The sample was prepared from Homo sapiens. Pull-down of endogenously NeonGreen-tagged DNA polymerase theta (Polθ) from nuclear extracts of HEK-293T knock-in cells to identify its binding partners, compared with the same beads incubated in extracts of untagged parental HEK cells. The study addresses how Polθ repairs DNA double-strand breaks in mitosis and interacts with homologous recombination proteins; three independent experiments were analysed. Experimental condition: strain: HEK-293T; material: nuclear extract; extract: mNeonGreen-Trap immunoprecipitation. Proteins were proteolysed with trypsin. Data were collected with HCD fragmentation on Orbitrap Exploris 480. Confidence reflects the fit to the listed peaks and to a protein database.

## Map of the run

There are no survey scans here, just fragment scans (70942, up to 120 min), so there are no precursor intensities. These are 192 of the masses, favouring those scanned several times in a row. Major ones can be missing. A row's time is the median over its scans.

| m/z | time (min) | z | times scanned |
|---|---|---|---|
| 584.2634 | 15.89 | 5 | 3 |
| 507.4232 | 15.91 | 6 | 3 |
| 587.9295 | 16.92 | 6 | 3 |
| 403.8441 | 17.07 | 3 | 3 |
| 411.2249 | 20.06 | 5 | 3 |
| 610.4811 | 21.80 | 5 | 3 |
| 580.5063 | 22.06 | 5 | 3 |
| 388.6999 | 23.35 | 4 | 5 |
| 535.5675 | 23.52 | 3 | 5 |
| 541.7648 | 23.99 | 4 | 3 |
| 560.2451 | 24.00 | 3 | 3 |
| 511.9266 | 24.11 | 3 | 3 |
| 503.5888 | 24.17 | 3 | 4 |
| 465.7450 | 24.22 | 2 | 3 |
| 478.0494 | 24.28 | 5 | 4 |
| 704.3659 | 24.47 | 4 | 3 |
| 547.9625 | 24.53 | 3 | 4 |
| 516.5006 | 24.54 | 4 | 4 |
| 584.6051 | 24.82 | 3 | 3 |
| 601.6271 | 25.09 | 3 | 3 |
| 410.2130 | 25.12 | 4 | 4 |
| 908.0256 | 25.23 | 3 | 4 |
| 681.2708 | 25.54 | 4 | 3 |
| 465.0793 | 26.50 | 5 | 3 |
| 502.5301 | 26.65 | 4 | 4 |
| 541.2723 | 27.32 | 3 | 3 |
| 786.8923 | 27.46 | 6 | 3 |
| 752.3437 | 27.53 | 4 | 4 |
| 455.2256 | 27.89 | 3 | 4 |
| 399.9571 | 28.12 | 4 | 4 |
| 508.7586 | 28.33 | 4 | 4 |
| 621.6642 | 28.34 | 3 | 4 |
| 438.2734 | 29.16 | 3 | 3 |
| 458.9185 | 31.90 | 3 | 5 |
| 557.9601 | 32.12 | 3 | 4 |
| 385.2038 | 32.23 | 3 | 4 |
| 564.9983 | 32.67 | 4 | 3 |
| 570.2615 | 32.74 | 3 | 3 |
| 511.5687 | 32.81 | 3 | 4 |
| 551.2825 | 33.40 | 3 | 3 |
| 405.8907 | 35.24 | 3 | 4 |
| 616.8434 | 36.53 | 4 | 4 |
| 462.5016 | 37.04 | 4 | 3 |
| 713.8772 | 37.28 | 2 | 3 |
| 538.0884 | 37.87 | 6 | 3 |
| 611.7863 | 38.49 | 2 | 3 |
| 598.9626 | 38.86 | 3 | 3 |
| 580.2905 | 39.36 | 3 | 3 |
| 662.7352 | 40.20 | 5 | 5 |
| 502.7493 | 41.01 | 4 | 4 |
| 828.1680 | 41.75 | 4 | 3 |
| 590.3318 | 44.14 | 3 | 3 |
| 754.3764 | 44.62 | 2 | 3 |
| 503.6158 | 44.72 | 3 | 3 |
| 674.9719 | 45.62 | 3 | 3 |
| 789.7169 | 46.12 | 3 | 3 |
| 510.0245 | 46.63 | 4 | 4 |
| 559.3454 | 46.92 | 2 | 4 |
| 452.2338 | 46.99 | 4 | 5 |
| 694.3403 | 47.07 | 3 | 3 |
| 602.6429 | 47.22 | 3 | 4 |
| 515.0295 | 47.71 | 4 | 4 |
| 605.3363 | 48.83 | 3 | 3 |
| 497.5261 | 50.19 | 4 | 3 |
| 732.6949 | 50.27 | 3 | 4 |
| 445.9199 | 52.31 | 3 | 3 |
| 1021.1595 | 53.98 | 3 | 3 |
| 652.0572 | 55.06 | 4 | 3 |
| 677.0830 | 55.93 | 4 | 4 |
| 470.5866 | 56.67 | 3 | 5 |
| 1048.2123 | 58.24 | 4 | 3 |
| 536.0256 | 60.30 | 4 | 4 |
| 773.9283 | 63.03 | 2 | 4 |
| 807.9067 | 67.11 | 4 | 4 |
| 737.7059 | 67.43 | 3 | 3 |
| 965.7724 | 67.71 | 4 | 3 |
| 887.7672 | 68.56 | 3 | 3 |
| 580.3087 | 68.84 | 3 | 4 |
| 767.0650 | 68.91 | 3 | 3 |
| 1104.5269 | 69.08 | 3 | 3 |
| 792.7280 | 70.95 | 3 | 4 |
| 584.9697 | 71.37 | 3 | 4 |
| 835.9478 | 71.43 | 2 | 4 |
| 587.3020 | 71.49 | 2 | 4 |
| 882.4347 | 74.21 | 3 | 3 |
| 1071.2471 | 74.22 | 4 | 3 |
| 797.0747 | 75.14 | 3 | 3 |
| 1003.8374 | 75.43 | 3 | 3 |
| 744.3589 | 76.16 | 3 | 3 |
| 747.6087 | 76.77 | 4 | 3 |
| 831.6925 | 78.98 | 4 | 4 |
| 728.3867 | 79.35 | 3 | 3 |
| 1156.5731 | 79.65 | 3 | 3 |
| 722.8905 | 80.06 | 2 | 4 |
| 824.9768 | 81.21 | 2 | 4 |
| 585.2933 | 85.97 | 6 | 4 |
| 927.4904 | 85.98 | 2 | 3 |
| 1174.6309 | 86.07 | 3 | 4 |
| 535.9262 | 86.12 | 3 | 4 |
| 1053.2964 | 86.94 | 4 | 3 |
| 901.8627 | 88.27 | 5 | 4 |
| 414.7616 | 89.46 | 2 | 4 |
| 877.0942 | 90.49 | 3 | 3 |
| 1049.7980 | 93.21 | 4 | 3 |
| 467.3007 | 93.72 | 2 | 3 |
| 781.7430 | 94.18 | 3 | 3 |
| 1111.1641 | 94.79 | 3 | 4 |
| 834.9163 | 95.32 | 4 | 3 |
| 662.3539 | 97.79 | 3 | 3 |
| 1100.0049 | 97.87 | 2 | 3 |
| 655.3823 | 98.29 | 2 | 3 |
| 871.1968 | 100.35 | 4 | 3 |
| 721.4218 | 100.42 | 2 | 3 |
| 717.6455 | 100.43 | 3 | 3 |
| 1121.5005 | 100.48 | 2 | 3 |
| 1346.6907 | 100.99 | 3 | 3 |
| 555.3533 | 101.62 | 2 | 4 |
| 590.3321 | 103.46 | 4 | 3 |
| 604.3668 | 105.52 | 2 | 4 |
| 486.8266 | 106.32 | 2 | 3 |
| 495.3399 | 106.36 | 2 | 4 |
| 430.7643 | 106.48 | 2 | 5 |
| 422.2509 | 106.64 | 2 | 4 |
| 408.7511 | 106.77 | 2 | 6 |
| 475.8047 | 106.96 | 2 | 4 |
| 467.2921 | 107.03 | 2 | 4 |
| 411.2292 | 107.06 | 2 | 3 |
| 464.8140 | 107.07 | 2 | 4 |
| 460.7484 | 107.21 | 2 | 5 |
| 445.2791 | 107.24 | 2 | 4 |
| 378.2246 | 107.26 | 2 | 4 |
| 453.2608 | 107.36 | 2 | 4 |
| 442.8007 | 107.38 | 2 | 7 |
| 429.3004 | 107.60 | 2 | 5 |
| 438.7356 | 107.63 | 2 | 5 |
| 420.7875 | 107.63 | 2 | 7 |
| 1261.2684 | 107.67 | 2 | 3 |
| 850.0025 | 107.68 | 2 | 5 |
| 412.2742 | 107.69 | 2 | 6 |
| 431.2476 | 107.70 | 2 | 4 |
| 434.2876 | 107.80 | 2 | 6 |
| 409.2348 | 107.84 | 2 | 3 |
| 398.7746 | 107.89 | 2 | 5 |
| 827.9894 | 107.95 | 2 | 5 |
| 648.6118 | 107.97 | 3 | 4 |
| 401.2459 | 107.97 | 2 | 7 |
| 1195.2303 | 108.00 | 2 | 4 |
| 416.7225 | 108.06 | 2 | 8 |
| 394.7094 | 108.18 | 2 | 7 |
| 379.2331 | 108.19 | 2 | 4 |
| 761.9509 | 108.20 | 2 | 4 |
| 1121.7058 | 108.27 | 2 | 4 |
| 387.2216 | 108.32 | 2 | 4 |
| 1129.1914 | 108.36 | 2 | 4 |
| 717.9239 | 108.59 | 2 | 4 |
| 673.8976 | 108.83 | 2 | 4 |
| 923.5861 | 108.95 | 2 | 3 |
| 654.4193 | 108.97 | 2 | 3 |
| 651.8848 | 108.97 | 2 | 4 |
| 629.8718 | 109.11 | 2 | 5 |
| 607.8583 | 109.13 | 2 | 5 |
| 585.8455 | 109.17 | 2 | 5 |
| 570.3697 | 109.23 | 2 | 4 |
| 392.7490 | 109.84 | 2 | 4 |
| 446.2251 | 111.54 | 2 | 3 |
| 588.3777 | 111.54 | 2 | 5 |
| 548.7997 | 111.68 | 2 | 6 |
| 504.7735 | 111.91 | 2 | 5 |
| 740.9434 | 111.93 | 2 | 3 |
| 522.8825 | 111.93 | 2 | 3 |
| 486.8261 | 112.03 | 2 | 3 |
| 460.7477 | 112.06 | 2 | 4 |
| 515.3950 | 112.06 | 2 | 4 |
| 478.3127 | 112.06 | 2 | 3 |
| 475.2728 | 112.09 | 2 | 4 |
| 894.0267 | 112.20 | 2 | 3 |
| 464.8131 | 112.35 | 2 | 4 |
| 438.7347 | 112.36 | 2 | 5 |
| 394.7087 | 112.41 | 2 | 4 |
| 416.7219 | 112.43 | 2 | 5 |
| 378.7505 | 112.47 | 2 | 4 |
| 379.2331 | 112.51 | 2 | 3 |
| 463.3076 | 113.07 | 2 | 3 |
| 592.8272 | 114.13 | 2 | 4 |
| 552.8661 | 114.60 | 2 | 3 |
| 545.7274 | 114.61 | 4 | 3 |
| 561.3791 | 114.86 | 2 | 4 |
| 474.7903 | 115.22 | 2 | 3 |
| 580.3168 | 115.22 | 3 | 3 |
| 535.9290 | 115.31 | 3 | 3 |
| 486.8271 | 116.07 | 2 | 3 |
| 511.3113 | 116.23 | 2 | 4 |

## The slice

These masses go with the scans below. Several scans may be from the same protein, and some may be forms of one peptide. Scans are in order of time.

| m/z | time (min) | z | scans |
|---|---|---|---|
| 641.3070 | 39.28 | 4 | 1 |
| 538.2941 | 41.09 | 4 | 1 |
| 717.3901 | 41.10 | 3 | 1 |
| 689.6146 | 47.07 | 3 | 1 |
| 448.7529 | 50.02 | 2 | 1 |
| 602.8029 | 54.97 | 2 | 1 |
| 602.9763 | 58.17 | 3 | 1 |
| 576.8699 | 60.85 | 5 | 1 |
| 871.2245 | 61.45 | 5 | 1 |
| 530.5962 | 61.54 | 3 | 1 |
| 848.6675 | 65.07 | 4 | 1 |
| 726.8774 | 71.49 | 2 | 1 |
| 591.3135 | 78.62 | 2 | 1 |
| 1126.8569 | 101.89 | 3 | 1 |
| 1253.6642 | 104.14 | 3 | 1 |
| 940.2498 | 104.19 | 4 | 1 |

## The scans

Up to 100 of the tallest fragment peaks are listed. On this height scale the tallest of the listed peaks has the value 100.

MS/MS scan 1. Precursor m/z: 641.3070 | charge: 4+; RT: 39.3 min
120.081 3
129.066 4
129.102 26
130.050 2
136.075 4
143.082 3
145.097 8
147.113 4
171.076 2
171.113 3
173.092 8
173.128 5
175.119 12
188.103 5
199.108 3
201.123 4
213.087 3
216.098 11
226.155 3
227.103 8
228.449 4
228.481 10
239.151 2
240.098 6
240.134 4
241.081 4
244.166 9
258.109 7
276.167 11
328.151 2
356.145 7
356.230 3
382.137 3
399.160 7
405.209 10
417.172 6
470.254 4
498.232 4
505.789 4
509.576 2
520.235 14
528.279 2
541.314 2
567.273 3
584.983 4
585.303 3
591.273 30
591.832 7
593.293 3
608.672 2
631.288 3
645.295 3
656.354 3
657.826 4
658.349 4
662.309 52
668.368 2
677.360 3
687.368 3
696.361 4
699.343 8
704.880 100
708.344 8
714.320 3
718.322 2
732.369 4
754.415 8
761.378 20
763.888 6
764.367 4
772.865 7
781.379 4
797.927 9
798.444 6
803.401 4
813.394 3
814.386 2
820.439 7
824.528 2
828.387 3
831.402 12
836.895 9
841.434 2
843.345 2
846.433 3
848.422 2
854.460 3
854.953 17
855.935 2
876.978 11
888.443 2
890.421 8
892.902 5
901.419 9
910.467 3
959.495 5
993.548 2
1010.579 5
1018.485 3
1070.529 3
Rank 1: KQVCGDSIKPEETEQEVAADETR 99%
Source protein: Target of EGR1 protein 1 (TOE1, Q96GM8)
Peaks accounted for: 662.31 y6, 591.27 y5, 761.38 y7, 520.24 y4, 831.40 b8, 175.12 y1, 276.17 y2, 405.21 y3, 901.42 b16 2+, 836.90 b15 2+, 699.34 b13-H2O 2+, 890.42 y8, 708.34 b13 2+, 258.11 internal AAD, 772.87 b14 2+, 356.15 internal PEE, 892.90 b16-NH3 2+, 959.50 b9, 240.13 b2-NH3, 657.83 b12 2+, 803.40 a8, 631.29 b6, 356.23 b3, 120.08 b2-H2O 2+, 813.39 b8-H2O, 1018.49 y9, 828.39 b15-NH3 2+, 239.15 b2-H2O, 718.32 b7

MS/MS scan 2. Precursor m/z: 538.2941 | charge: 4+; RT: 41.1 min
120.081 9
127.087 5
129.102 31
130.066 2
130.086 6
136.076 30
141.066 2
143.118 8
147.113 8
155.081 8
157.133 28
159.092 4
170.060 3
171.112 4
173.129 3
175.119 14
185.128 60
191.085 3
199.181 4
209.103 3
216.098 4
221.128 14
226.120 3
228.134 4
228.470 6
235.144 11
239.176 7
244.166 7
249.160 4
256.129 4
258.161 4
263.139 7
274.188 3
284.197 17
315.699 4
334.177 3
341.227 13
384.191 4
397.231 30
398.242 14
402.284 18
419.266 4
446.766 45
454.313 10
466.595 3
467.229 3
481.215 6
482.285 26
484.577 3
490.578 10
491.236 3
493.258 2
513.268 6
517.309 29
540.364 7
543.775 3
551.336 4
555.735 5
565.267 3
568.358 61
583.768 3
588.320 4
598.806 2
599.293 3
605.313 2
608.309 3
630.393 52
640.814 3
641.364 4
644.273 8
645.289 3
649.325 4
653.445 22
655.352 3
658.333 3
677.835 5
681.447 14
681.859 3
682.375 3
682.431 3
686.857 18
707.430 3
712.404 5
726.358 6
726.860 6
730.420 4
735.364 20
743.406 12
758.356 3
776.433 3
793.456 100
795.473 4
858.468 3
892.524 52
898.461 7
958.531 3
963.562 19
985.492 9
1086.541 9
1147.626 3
Rank 1: RALLNLPGTQTSGEAKDGPPK 99%
Source protein: Target of EGR1 protein 1 (TOE1, Q96GM8)
Peaks accounted for: 568.36 b5, 129.10 y1-H2O, 653.45 a6, 735.36 y15 2+, 398.24 y4, 681.45 b6, 341.23 b3, 490.58 y15 3+, 454.31 b4, 985.49 y10, 1086.54 y11, 147.11 y1, 540.36 a5, 244.17 y2, 898.46 y9, 726.86 y15-NH3 2+, 726.36 y15-H2O 2+, 130.09 y1-NH3, 513.27 y5, 712.40 y7, 677.84 y14-H2O 2+, 649.33 y13-H2O 2+, 641.36 y6, 171.11 y3 2+, 256.13 internal PGT, 384.19 internal PGTQ, 551.34 b5-NH3, 599.29 y12-NH3 2+, 658.33 y13 2+, 543.78 y11 2+, 598.81 y12-H2O 2+, 493.26 y10 2+
Another precursor seems to contribute: LAVYIDKVR/2 at m/z 538.83, with 175.12 y1, 185.13 b2, 274.19 y2, 284.20 b3, 402.28 y3, 517.31 y4, 630.39 y5, 793.46 y6, 892.52 y7, 963.56 y8

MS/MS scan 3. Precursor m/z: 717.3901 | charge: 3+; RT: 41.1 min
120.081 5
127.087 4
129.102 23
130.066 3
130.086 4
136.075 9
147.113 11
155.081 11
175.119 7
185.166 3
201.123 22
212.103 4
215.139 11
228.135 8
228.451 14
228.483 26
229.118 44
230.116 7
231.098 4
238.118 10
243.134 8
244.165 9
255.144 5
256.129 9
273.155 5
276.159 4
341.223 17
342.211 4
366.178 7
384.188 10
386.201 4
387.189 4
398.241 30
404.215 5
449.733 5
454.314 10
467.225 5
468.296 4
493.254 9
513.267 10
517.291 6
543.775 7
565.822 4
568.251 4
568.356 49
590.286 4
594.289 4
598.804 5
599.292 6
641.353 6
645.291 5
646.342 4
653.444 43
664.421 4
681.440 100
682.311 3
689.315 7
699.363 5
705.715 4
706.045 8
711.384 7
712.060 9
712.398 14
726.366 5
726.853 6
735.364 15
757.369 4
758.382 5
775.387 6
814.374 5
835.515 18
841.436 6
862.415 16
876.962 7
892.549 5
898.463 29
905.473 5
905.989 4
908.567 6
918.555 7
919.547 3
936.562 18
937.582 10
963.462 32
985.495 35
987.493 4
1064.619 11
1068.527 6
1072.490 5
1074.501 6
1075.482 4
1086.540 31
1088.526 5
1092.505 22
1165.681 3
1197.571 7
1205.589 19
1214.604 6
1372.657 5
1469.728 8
Same neutral mass as scan 2, at another charge and at about the same time. Shared peaks include that scan's y6, y7, y9, y10, y10 2+, y11, y11 2+ and y15 2+.
Rank 1: RALLNLPGTQTSGEAKDGPPK 99%
Source protein: Target of EGR1 protein 1 (TOE1, Q96GM8)
Peaks accounted for: 681.44 b6, 568.36 b5, 653.44 a6, 985.50 y10, 1086.54 y11, 398.24 y4, 898.46 y9, 129.10 y1-H2O, 835.52 b8, 936.56 b9, 735.36 y15 2+, 712.40 y7, 155.08 internal PG, 147.11 y1, 1064.62 b10, 513.27 y5, 238.12 internal PGT-H2O, 454.31 b4, 384.19 internal PGTQ, 244.17 y2, 493.25 y10 2+, 256.13 internal PGT, 1469.73 y15, 228.14 internal LN, 711.38 prec-H2O 3+, 230.12 internal TQ, 918.56 b9-H2O, 1197.57 y12-NH3, 543.78 y11 2+, 876.96 b17 2+, 726.85 y15-NH3 2+, 841.44 y8, 599.29 y12-NH3 2+, 1214.60 y12, 908.57 a9, 641.35 y6, 1068.53 y11-H2O, 905.47 b18 2+, 726.37 y15-H2O 2+, 598.80 y12-H2O 2+, 1372.66 y14, 449.73 y9 2+, 386.20 internal GEAK, 212.10 internal TQ-H2O, 127.09 internal PG-CO, 130.09 y1-NH3, 664.42 b6-NH3, 1165.68 b11, 919.55 b9-NH3

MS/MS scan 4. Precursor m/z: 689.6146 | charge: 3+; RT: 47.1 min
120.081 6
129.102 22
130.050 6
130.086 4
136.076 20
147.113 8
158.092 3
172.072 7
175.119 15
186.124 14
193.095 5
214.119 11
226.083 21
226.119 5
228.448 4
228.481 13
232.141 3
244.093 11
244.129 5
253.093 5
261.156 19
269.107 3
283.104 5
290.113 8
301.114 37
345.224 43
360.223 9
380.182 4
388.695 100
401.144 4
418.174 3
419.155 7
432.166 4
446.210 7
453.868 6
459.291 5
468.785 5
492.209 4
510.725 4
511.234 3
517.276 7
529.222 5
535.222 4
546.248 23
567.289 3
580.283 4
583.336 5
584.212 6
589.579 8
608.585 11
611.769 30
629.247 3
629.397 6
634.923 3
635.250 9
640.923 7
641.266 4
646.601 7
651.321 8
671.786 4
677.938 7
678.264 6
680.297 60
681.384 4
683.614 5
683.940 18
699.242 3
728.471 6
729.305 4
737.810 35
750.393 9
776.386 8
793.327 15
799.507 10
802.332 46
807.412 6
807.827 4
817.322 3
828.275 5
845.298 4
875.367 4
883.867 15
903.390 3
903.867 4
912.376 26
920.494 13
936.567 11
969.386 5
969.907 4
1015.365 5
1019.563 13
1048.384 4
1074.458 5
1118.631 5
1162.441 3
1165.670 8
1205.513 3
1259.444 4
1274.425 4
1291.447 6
Rank 1: (ac)-SNGYEDHMAEDCRGDIGR 99%
Source protein: ELAV-like protein 1 (ELAVL1, Q15717)
Peaks accounted for: 388.70 y7 2+, 680.30 y12 2+, 802.33 y14 2+, 345.22 y3, 301.11 b3, 737.81 y13 2+, 611.77 y11 2+, 912.38 y16 2+, 546.25 y10 2+, 226.08 b2-H2O, 136.08 imm(Y), 683.94 prec-NH3 3+, 883.87 y15 2+, 175.12 y1, 793.33 y14-H2O 2+, 244.09 b2, 608.59 y16 3+, 776.39 y7, 589.58 y15 3+, 172.07 internal NG, 646.60 y17 3+, 446.21 y8 2+, 517.28 y5, 1291.45 b11, 130.05 b1, 253.09 internal DH, 1074.46 y10-NH3, 969.39 y17 2+, 828.28 b7-NH3, 283.10 b3-H2O, 683.61 prec-H2O 3+, 845.30 b7, 510.73 y9 2+, 380.18 y7-NH3 2+, 671.79 y12-NH3 2+, 729.31 y13-NH3 2+, 903.87 y16-NH3 2+, 1274.43 b11-NH3, 432.17 internal DCRG, 269.11 internal HM, 232.14 y2, 1205.51 y11-NH3, 158.09 y1-NH3

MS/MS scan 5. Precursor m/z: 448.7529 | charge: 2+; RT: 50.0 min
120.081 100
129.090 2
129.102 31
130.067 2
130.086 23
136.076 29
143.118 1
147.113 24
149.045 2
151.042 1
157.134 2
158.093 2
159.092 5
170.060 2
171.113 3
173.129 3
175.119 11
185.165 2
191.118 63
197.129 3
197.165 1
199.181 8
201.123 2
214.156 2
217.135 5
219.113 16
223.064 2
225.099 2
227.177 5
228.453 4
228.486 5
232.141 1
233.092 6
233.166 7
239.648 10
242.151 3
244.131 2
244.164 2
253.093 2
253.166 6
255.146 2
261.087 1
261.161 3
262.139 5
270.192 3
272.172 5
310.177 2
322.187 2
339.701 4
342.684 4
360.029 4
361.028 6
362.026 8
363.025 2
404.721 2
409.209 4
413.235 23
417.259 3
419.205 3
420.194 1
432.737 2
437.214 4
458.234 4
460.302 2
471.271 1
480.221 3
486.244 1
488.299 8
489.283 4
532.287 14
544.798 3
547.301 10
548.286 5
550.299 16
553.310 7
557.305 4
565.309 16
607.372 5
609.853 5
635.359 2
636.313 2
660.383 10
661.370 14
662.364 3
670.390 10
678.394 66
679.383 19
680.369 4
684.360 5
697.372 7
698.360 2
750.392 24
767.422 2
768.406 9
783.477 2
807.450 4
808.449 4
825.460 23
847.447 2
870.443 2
Rank 1: AFIRFDK 99%
Source protein: ELAV-like protein 1 (ELAVL1, Q15717)
Peaks accounted for: 120.08 imm(F), 678.39 y5, 191.12 a2, 129.10 y1-H2O, 147.11 y1, 750.39 b6, 130.09 y1-NH3, 825.46 y6, 413.24 y6 2+, 565.31 y4, 219.11 b2, 661.37 y5-NH3, 532.29 internal IRFD, 547.30 y4-H2O, 660.38 y5-H2O, 488.30 b4, 233.17 internal FI-CO, 548.29 y4-NH3, 262.14 y2, 409.21 y3, 807.45 y6-H2O, 339.70 y5 2+, 270.19 internal IR, 419.21 internal RFD, 261.16 internal FI, 417.26 internal FIR, 460.30 a4, 404.72 y6-NH3 2+, 244.13 y2-H2O, 471.27 b4-NH3

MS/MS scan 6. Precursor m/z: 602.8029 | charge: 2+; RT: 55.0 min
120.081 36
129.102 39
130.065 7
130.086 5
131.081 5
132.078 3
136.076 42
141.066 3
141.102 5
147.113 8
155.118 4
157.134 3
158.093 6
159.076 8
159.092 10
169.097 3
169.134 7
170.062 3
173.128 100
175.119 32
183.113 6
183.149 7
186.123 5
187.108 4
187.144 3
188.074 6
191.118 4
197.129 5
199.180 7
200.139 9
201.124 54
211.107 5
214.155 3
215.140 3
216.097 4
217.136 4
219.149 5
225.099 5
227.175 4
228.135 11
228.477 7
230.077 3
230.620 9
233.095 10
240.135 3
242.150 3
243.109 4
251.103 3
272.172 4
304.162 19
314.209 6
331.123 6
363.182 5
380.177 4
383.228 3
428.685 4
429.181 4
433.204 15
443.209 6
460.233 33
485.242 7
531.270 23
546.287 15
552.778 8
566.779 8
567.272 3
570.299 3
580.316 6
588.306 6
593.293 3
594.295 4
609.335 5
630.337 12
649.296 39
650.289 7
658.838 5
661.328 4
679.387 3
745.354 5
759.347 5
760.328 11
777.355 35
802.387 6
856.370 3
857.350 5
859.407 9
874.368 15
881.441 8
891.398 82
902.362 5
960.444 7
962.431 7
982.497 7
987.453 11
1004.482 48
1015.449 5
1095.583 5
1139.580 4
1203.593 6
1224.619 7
Rank 1: SLLNQCIEER 99%
Source protein: Target of EGR1 protein 1 (TOE1, Q96GM8)
Peaks accounted for: 173.13 a2, 891.40 y7, 201.12 b2, 1004.48 y8, 649.30 y5, 777.36 y6, 175.12 y1, 304.16 y2, 874.37 y7-NH3, 433.20 y3, 546.29 y4, 228.14 internal LN, 760.33 y6-NH3, 987.45 y8-NH3, 200.14 internal LN-CO, 199.18 internal LL-CO, 158.09 y1-NH3, 183.11 b2-H2O, 314.21 b3, 759.35 y6-H2O, 594.30 prec-NH3 2+, 227.18 internal LL, 243.11 internal NQ, 380.18 y6-H2O 2+

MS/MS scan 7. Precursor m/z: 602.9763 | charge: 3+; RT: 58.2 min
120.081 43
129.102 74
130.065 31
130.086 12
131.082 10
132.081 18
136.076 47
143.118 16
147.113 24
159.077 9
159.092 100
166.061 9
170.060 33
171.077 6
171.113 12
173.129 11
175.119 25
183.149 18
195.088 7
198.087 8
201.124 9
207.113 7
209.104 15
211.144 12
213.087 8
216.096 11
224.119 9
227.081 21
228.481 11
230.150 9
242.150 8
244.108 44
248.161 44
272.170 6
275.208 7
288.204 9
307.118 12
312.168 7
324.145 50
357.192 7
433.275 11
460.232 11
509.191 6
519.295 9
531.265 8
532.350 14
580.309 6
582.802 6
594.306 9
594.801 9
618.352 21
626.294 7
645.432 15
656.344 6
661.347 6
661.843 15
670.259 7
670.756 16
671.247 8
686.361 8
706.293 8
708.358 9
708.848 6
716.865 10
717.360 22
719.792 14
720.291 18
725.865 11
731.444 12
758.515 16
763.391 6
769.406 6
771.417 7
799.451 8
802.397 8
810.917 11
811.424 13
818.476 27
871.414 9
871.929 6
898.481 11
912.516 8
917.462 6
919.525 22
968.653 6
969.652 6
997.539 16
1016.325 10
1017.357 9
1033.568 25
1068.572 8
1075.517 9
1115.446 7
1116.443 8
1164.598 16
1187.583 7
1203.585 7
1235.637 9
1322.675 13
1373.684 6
Rank 1: WGIQSAMNTSIVRDTK 99%
Source protein: DnaJ homolog subfamily C member 11 (DNAJC11, Q9NVH1)
Peaks accounted for: 159.09 imm(W), 129.10 y1-H2O, 248.16 y2, 244.11 b2, 818.48 y7, 1033.57 y9, 147.11 y1, 717.36 y13-NH3 2+, 919.53 y8, 618.35 y5, 1164.60 y10, 661.84 y12 2+, 811.42 y15 2+ isotope, 1322.68 y12, 731.44 y6, 130.09 y1-NH3, 810.92 y15 2+, 725.87 y13 2+, 716.87 y13-H2O 2+, 519.30 y4, 230.15 y2-H2O, 1235.64 y11, 802.40 y15-NH3 2+, 357.19 b3, 626.29 b6-NH3, 582.80 y10 2+

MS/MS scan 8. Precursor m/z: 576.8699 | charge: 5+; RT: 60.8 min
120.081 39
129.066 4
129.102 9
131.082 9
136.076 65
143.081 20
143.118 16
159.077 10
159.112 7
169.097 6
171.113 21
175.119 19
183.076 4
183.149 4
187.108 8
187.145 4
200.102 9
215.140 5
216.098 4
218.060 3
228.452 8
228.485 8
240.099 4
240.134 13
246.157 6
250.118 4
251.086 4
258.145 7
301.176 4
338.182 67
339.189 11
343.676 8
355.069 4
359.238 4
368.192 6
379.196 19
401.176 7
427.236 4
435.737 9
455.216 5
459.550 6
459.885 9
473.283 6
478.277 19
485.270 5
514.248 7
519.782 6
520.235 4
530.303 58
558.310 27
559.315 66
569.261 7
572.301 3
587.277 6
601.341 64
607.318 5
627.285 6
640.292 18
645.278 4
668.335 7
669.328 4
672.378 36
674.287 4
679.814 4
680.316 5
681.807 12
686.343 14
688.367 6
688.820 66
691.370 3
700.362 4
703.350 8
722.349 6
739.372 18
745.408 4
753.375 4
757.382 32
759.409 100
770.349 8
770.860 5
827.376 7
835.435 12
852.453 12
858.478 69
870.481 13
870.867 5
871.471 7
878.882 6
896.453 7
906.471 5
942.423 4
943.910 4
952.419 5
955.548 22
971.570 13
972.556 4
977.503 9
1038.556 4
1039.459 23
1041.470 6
Rank 1: AAGSPHLTLEFCNYPSSMRDHIDYR 99%
Source protein: Target of EGR1 protein 1 (TOE1, Q96GM8)
Peaks accounted for: 338.18 y2, 688.82 y11 2+, 136.08 imm(Y), 120.08 imm(F), 143.08 b2, 175.12 y1, 640.29 y10 2+, 459.89 y11 3+ isotope, 200.10 b3, 977.50 b10, 703.35 y5, 770.35 y12 2+, 827.38 y13 2+, 401.18 y6-NH3 2+, 368.19 b8 2+, 459.55 y11 3+, 878.88 y14 2+, 680.32 y11-H2O 2+ isotope, 952.42 y15 2+, 674.29 internal PSSMRD, 216.10 internal AGS, 679.81 y11-H2O 2+
Another precursor seems to contribute: VASVSQNAIVSAAGNIAR/3 at m/z 576.65, with 171.11 b2, 246.16 y2, 258.15 b3, 359.24 y3, 473.28 y4, 530.30 y5, 572.30 b6, 601.34 y6, 672.38 y7, 686.34 b7, 757.38 b8, 759.41 y8, 858.48 y9

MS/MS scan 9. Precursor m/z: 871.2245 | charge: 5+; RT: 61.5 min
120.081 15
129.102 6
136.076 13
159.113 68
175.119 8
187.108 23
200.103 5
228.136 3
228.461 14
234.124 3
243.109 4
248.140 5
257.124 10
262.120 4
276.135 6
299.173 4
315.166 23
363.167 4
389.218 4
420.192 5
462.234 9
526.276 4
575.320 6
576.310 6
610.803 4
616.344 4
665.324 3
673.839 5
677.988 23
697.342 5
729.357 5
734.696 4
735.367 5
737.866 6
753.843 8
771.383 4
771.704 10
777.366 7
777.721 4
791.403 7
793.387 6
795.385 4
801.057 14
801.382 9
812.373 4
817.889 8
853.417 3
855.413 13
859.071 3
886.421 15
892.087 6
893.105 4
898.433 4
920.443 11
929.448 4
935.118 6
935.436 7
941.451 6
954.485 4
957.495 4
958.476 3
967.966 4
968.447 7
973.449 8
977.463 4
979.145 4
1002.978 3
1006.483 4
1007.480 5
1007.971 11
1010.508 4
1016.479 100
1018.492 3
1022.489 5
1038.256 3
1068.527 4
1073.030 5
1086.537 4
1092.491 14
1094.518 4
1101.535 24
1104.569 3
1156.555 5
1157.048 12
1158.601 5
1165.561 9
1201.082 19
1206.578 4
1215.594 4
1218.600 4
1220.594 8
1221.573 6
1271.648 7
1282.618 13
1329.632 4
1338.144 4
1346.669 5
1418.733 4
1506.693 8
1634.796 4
Rank 1: SVQFLIQHGFNFNQQYAQGIPYHKGNDKGDESQSQSVR 99%
Source protein: Target of EGR1 protein 1 (TOE1, Q96GM8)
Peaks accounted for: 1016.48 y18 2+, 159.11 a2, 1101.54 y20 2+, 187.11 b2, 677.99 y18 3+, 315.17 b3, 1201.08 y22 2+, 120.08 imm(F), 886.42 y16 2+, 801.06 y22 3+, 1092.49 y10, 1282.62 y23 2+, 136.08 imm(Y), 855.41 y23 3+, 1157.05 y21-NH3 2+, 1007.97 y18-NH3 2+, 920.44 y8, 257.12 internal QQ, 1165.56 y21 2+, 462.23 b4, 1220.59 y11, 1506.69 y14, 175.12 y1, 753.84 y14 2+, 817.89 y15 2+, 791.40 y7, 777.37 y21 3+, 1271.65 b11, 276.14 internal QF, 575.32 b5, 576.31 y5, 248.14 internal QF-CO, 1073.03 y19 2+, 200.10 internal AQ, 1007.48 y18-H2O 2+, 1156.56 y21-H2O 2+, 1346.67 y35 3+, 697.34 internal PYHKGN, 1418.73 b12, 610.80 y11 2+, 243.11 internal NQ, 363.17 internal QYA, 1338.14 y24-NH3 2+, 734.70 y20 3+, 262.12 internal FN, 967.97 y17 2+, 1634.80 y15, 526.28 internal PYHK, 389.22 internal QFL, 299.17 internal QGI, 1006.48 b26 3+, 234.12 internal FN-CO, 228.14 internal VQ, 1002.98 b17-H2O 2+

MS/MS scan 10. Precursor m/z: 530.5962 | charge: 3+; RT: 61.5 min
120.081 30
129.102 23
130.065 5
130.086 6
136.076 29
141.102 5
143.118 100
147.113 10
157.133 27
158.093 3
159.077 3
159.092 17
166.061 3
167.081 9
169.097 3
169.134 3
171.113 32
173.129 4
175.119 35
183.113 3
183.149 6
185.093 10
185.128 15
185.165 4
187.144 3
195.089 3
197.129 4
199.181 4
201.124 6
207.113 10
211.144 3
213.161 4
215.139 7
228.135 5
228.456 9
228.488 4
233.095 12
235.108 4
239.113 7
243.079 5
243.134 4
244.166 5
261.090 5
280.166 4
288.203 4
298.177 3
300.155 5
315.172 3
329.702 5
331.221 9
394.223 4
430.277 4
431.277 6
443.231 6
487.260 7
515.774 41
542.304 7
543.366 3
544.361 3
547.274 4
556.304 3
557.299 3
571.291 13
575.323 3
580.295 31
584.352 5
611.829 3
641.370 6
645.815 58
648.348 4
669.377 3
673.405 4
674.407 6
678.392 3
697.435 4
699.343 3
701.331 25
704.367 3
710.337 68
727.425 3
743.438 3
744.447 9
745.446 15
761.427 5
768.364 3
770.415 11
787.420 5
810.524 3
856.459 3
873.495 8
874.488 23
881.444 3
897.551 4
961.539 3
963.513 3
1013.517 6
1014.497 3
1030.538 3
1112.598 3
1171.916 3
Rank 1: GLEMEGWEVVERR 99%
Source protein: DnaJ homolog subfamily C member 11 (DNAJC11, Q9NVH1)
Peaks accounted for: 143.12 a2, 710.34 y11 2+, 645.82 y10 2+, 515.77 y8 2+, 175.12 y1, 171.11 b2, 580.30 y9 2+, 701.33 y11-H2O 2+, 159.09 imm(W), 571.29 y9-H2O 2+, 233.10 internal EM-CO, 770.42 y6-NH3, 331.22 y2, 487.26 y7 2+, 215.14 internal LE-CO, 542.30 y4-NH3, 641.37 y5-NH3, 1013.52 y8-NH3, 443.23 y3-NH3, 300.16 b3, 261.09 internal EM, 329.70 y5 2+, 243.08 internal EM-H2O, 280.17 y4 2+, 243.13 internal LE, 394.22 y6 2+, 1030.54 y8, 158.09 y1-NH3

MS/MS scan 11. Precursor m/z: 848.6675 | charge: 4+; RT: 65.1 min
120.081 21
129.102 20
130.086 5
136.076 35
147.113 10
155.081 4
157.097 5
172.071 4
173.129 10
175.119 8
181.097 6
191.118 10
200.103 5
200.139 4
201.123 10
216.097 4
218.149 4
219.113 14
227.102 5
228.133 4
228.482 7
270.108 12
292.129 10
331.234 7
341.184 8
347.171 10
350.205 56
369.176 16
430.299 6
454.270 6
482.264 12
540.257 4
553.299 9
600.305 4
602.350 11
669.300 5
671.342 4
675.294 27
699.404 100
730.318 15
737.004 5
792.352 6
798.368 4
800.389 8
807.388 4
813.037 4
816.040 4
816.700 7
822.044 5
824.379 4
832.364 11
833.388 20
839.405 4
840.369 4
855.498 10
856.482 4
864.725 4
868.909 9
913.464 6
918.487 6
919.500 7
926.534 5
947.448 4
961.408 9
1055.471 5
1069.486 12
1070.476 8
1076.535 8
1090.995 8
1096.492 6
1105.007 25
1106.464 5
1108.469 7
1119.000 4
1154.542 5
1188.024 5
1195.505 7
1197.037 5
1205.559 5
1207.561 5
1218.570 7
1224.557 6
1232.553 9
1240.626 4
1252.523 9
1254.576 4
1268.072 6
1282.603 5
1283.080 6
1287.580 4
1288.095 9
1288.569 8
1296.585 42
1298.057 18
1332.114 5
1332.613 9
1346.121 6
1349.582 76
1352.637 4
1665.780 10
Rank 1: GNLAHCYSAEELVHRDCLQAPSAAGVPGDVLAK 90%
Source protein: Homeobox protein Hox-A11 (HOXA11, P31270)
Peaks accounted for: 699.40 y7, 350.21 y7 2+, 136.08 imm(Y), 129.10 y1-H2O, 369.18 internal VPGD, 270.11 internal PGD, 602.35 y6, 147.11 y1, 855.50 y9, 201.12 y2-NH3, 553.30 internal PGDVLA, 1288.57 b12, 1070.48 b19 2+, 331.23 y3, 430.30 y4, 1224.56 b23-H2O 2+, 200.10 internal AAG, 1154.54 b21 2+, 926.53 y10, 130.09 y1-NH3, 228.13 internal AGV, 172.07 b2, 218.15 y2, 200.14 y2-H2O
Another precursor seems to contribute: FAQPGSFEYEYAMR/2 at m/z 848.38, with 175.12 y1, 219.11 b2, 347.17 b3, 540.26 y4, 669.30 y5, 832.36 y6, 961.41 y7, 1108.47 y8, 1195.51 y9, 1252.52 y10, 1349.58 y11

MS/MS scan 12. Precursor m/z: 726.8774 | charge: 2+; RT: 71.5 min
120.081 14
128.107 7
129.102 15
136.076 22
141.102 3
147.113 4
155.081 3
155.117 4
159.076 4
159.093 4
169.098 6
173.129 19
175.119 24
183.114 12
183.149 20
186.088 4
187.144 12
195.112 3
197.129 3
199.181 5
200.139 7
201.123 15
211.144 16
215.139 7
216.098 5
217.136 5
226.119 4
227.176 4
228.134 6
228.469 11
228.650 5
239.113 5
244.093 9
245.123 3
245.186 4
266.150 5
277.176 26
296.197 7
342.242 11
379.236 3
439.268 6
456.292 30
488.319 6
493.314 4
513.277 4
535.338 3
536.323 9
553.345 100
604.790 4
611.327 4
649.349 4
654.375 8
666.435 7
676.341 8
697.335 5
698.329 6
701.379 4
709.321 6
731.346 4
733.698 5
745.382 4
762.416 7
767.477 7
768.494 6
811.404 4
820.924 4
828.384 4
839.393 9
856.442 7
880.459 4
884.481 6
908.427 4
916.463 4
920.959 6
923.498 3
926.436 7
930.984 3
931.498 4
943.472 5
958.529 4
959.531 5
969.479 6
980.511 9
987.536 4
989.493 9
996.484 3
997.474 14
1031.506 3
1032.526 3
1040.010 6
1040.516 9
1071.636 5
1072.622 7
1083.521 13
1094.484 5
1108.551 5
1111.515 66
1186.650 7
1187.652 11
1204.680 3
Rank 1: DRLQYYSANPLL 99%
Source protein: Homeobox protein Hox-A11 (HOXA11, P31270)
Peaks accounted for: 1111.52 b9, 136.08 imm(Y), 997.47 b8, 1083.52 a9, 342.24 y3, 676.34 b5, 926.44 b7, 969.48 a8, 1094.48 b9-NH3, 604.79 b10 2+, 513.28 b4, 908.43 b7-H2O, 227.18 y2-H2O, 245.19 y2

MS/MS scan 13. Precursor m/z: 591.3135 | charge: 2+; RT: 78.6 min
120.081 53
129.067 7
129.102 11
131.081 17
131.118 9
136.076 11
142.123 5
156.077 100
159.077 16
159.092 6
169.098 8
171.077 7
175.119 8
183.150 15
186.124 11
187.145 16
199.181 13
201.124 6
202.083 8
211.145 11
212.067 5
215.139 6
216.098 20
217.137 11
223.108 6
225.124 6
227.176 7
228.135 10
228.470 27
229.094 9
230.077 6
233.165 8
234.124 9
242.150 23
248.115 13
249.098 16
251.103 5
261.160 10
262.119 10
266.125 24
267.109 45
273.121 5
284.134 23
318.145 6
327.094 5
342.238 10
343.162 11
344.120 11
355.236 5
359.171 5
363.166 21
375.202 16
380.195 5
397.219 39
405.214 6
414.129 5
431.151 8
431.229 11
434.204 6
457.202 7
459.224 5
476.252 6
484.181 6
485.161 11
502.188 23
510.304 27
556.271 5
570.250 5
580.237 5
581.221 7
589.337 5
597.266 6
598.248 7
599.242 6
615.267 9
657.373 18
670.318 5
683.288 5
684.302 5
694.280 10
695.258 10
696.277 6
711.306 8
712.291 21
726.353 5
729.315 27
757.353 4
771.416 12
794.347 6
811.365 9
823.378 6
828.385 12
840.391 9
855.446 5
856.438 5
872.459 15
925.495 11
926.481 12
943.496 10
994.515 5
Against scan 12, the neutral mass is about 271.13 Da lighter. The peaks in common include scan 12's y3. Shifted by that mass: scan 12's b4 to 242.15 (b2 here), b5 to 405.21 (b3 here), b8 to 726.35 (b6 here), b9 to 840.39 (b7 here).
Rank 1: LQYYSANPLL 90%
Source protein: Homeobox protein Hox-A11 (HOXA11, P31270)
Peaks accounted for: 242.15 b2, 136.08 imm(Y), 342.24 y3, 840.39 b7, 227.18 y2-H2O, 405.21 b3, 225.12 b2-NH3, 726.35 b6
Another precursor seems to contribute: ASNNDLNVATNFLLQH/3 at m/z 590.96, with 156.08 y1, 159.08 b2, 273.12 b3, 284.13 y2, 397.22 y3, 502.19 b5, 510.30 y4, 657.37 y5, 729.32 b7, 771.42 y6, 828.39 b8, 872.46 y7, 943.50 y8

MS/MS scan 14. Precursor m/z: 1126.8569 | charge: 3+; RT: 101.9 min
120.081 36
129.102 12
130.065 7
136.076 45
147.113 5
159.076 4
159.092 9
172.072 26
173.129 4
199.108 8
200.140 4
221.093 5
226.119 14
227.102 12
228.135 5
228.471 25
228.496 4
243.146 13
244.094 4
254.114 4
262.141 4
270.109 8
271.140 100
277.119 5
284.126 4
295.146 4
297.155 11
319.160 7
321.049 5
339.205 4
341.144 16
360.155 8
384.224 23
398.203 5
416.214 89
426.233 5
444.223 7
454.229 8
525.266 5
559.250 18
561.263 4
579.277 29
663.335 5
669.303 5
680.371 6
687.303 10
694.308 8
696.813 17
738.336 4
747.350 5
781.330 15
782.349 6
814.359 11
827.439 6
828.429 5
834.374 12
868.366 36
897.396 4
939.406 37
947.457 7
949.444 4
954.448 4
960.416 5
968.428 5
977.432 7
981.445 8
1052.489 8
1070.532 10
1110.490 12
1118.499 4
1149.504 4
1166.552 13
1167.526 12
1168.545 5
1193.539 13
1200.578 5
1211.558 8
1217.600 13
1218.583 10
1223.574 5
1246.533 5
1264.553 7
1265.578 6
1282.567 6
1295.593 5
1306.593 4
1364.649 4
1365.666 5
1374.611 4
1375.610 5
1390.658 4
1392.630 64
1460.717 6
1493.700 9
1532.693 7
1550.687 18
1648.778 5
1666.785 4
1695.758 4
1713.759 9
Rank 1: NGVLPQAFDQFFETAYGTPENLASSDYPGDK 99%
Source protein: Homeobox protein Hox-A11 (HOXA11, P31270)
Peaks accounted for: 271.14 b3, 416.21 y4, 1392.63 y13, 136.08 imm(Y), 939.41 y9, 120.08 imm(F), 868.37 y8, 579.28 y5, 172.07 b2, 384.22 b4, 1550.69 y15, 559.25 internal PQAFD, 696.81 y13 2+, 341.14 internal PEN, 781.33 y7, 226.12 internal PQ, 1166.55 y11, 1217.60 b11, 243.15 a3, 227.10 internal PE, 129.10 y1-H2O, 297.16 internal PQA, 1070.53 b10, 1493.70 b13, 1713.76 y16, 1052.49 y10, 454.23 internal PENL, 270.11 internal PGD, 199.11 internal TP, 694.31 y6, 444.22 internal PQAF, 1532.69 y15-H2O, 319.16 y3, 680.37 b7, 827.44 b8, 1200.58 b11-NH3, 1375.61 y13-NH3, 1648.78 b15-NH3, 147.11 y1, 747.35 y14 2+, 398.20 y4-H2O, 525.27 internal PENLA, 1295.59 y12, 663.34 b7-NH3, 228.14 internal NL, 221.09 internal YG, 277.12 internal FE, 200.14 internal NL-CO, 262.14 y2, 1695.76 y16-H2O, 295.15 internal FF, 738.34 y14-H2O 2+, 339.21 internal LPQ, 1149.50 y11-NH3, 159.08 internal GT, 1364.65 b12, 254.11 b3-NH3, 1374.61 y13-H2O, 244.09 internal DQ, 561.26 y5-H2O

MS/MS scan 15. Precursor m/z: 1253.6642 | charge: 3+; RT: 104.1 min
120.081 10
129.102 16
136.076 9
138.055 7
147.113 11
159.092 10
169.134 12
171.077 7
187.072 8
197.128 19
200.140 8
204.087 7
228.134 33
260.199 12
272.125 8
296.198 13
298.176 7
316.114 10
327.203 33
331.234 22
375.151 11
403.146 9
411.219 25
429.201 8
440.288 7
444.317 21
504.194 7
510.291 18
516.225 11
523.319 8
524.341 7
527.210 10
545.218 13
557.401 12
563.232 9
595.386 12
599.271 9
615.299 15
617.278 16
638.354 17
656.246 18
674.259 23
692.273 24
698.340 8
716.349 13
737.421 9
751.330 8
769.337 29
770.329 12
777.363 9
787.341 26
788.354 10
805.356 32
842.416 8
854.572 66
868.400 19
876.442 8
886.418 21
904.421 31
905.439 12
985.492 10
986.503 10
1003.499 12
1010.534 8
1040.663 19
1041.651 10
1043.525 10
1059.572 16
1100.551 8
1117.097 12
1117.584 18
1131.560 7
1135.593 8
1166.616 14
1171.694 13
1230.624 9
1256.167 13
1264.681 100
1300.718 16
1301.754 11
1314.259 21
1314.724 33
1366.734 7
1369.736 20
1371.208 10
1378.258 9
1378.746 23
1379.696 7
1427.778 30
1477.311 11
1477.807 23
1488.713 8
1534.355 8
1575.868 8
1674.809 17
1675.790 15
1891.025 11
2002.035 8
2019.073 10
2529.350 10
Rank 1: STTSGEELVVQVPVVDVQSNNFKEMWPSLLLAIK isolated at M+1 99%
Source protein: Target of EGR1 protein 1 (TOE1, Q96GM8)
Peaks accounted for: 1264.68 y22 2+, 854.57 y8, 228.13 internal VQ, 327.20 internal VVQ, 805.36 b8, 904.42 b9, 1427.78 y25 2+, 787.34 b8-H2O, 692.27 b7, 674.26 b7-H2O, 1477.81 y26 2+ isotope, 331.23 y3, 886.42 b9-H2O, 444.32 y4, 1369.74 y24-NH3 2+, 197.13 internal VP, 1040.66 y9, 510.29 internal PVVDV, 638.35 internal PVVDVQ, 1059.57 y18 2+, 1300.72 y11, 129.10 y1-H2O, 1166.62 y20 2+, 545.22 b6-H2O, 296.20 internal VPV, 1256.17 y22-NH3 2+, 1171.69 y10, 557.40 y5, 1117.10 y19 2+, 260.20 y2, 169.13 internal VP-CO, 1003.50 b10, 595.39 internal PSLLLA, 1477.31 y26 2+, 375.15 internal TSGE, 1891.03 y16, 147.11 y1, 986.50 b10-H2O isotope, 120.08 imm(F), 159.09 imm(W), 316.11 internal GEE, 985.49 b10-H2O, 2019.07 y17, 403.15 internal SGEE, 563.23 b6, 1378.26 y24 2+, 777.36 a8, 1230.62 b12, 272.13 b3-H2O, 429.20 internal GEEL, 2002.04 y17-NH3, 187.07 internal GE, 200.14 internal VQ-CO, 1131.56 b11, 298.18 internal PSL, 171.08 b2-H2O, 524.34 internal PSLLL, 440.29 internal LVVQ

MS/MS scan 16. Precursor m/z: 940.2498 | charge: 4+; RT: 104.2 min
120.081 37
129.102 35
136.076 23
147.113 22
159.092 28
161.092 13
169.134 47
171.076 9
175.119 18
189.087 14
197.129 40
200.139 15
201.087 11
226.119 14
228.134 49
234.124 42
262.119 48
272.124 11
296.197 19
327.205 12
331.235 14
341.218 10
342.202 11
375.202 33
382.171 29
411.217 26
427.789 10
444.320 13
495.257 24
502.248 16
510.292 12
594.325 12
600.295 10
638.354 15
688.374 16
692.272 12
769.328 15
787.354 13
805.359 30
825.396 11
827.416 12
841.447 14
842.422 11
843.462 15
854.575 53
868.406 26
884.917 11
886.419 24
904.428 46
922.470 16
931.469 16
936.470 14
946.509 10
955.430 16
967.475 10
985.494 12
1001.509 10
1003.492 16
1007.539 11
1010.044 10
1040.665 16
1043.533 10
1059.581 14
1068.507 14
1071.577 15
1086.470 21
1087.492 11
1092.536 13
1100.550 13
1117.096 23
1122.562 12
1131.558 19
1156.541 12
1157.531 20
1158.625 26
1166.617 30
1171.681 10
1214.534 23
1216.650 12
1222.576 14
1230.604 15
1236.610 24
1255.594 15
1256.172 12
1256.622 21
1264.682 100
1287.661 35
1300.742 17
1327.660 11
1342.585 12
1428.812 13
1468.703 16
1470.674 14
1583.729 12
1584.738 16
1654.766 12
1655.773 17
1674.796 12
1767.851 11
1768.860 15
Rank 1: STTSGEELVVQVPVVDVQSNNFKEMWPSLLLAIK 99%
Source protein: Target of EGR1 protein 1 (TOE1, Q96GM8)
Peaks accounted for: 1264.68 y22 2+, 854.58 y8, 904.43 b9, 120.08 imm(F), 129.10 y1-H2O, 805.36 b8, 1166.62 y20 2+, 159.09 imm(W), 886.42 b9-H2O, 1117.10 y19 2+, 147.11 y1, 296.20 internal VPV, 1131.56 b11, 1300.74 y11, 1040.67 y9, 1003.49 b10, 638.35 internal PVVDVQ, 843.46 y22 3+, 1230.60 b12, 1059.58 y18 2+, 331.24 y3, 189.09 b2, 444.32 y4, 787.35 b8-H2O, 1428.81 y12, 161.09 a2, 1256.17 y22-NH3 2+, 327.21 internal VVQ, 510.29 internal PVVDV, 692.27 b7, 985.49 b10-H2O, 272.12 b3-H2O, 1327.66 b13, 342.20 internal ELV, 1001.51 y17-NH3 2+, 1171.68 y10, 427.79 y8 2+, 1010.04 y17 2+, 171.08 b2-H2O
Another precursor seems to contribute: NFIMEGGAMVLADGGVVCIDEFDKMR/3 at m/z 939.77, with 175.12 y1, 262.12 b2, 375.20 b3, 825.40 y6, 1468.70 y13, 1583.73 y14, 1654.77 y15, 1767.85 y16

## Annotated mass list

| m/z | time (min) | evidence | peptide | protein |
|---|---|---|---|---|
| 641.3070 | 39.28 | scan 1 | KQVCGDSIKPEETEQEVAADETR | TOE1 |
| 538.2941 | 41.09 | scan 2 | RALLNLPGTQTSGEAKDGPPK | TOE1 |
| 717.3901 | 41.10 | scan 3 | RALLNLPGTQTSGEAKDGPPK | TOE1 |
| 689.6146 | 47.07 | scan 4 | (ac)-SNGYEDHMAEDCRGDIGR | ELAVL1 |
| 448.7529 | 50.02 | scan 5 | AFIRFDK | ELAVL1 |
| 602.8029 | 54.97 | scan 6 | SLLNQCIEER | TOE1 |
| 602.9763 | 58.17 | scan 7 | WGIQSAMNTSIVRDTK | DNAJC11 |
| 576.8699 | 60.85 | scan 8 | AAGSPHLTLEFCNYPSSMRDHIDYR | TOE1 |
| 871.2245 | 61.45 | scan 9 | SVQFLIQHGFNFNQQYAQGIPYHKGNDKGDESQSQSVR | TOE1 |
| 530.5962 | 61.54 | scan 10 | GLEMEGWEVVERR | DNAJC11 |
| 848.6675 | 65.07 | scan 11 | GNLAHCYSAEELVHRDCLQAPSAAGVPGDVLAK | HOXA11 |
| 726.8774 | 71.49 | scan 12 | DRLQYYSANPLL | HOXA11 |
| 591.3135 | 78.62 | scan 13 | LQYYSANPLL | HOXA11 |
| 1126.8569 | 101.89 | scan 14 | NGVLPQAFDQFFETAYGTPENLASSDYPGDK | HOXA11 |
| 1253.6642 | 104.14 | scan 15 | STTSGEELVVQVPVVDVQSNNFKEMWPSLLLAIK isolated at M+1 | TOE1 |
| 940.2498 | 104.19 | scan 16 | STTSGEELVVQVPVVDVQSNNFKEMWPSLLLAIK | TOE1 |

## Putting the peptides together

- Scans 1, 2, 3, 6, 8, 9, 15 and 16: 6 peptides of Target of EGR1 protein 1 (TOE1, Q96GM8). These scans cover residues 23-56, 75-84, 137-174, 260-284 and 347-390 of its 510 residues.
- Scans 4 and 5: 2 peptides of ELAV-like protein 1 (ELAVL1, Q15717). These scans cover residues 2-19 and 150-156 of its 326 residues.
- Scans 7 and 10: 2 peptides of DnaJ homolog subfamily C member 11 (DNAJC11, Q9NVH1). These scans cover residues 85-97 and 274-289 of its 559 residues.
- Scans 11, 12, 13 and 14: 4 peptides of Homeobox protein Hox-A11 (HOXA11, P31270). These scans cover residues 77-109, 133-163 and 302-313 of its 313 residues.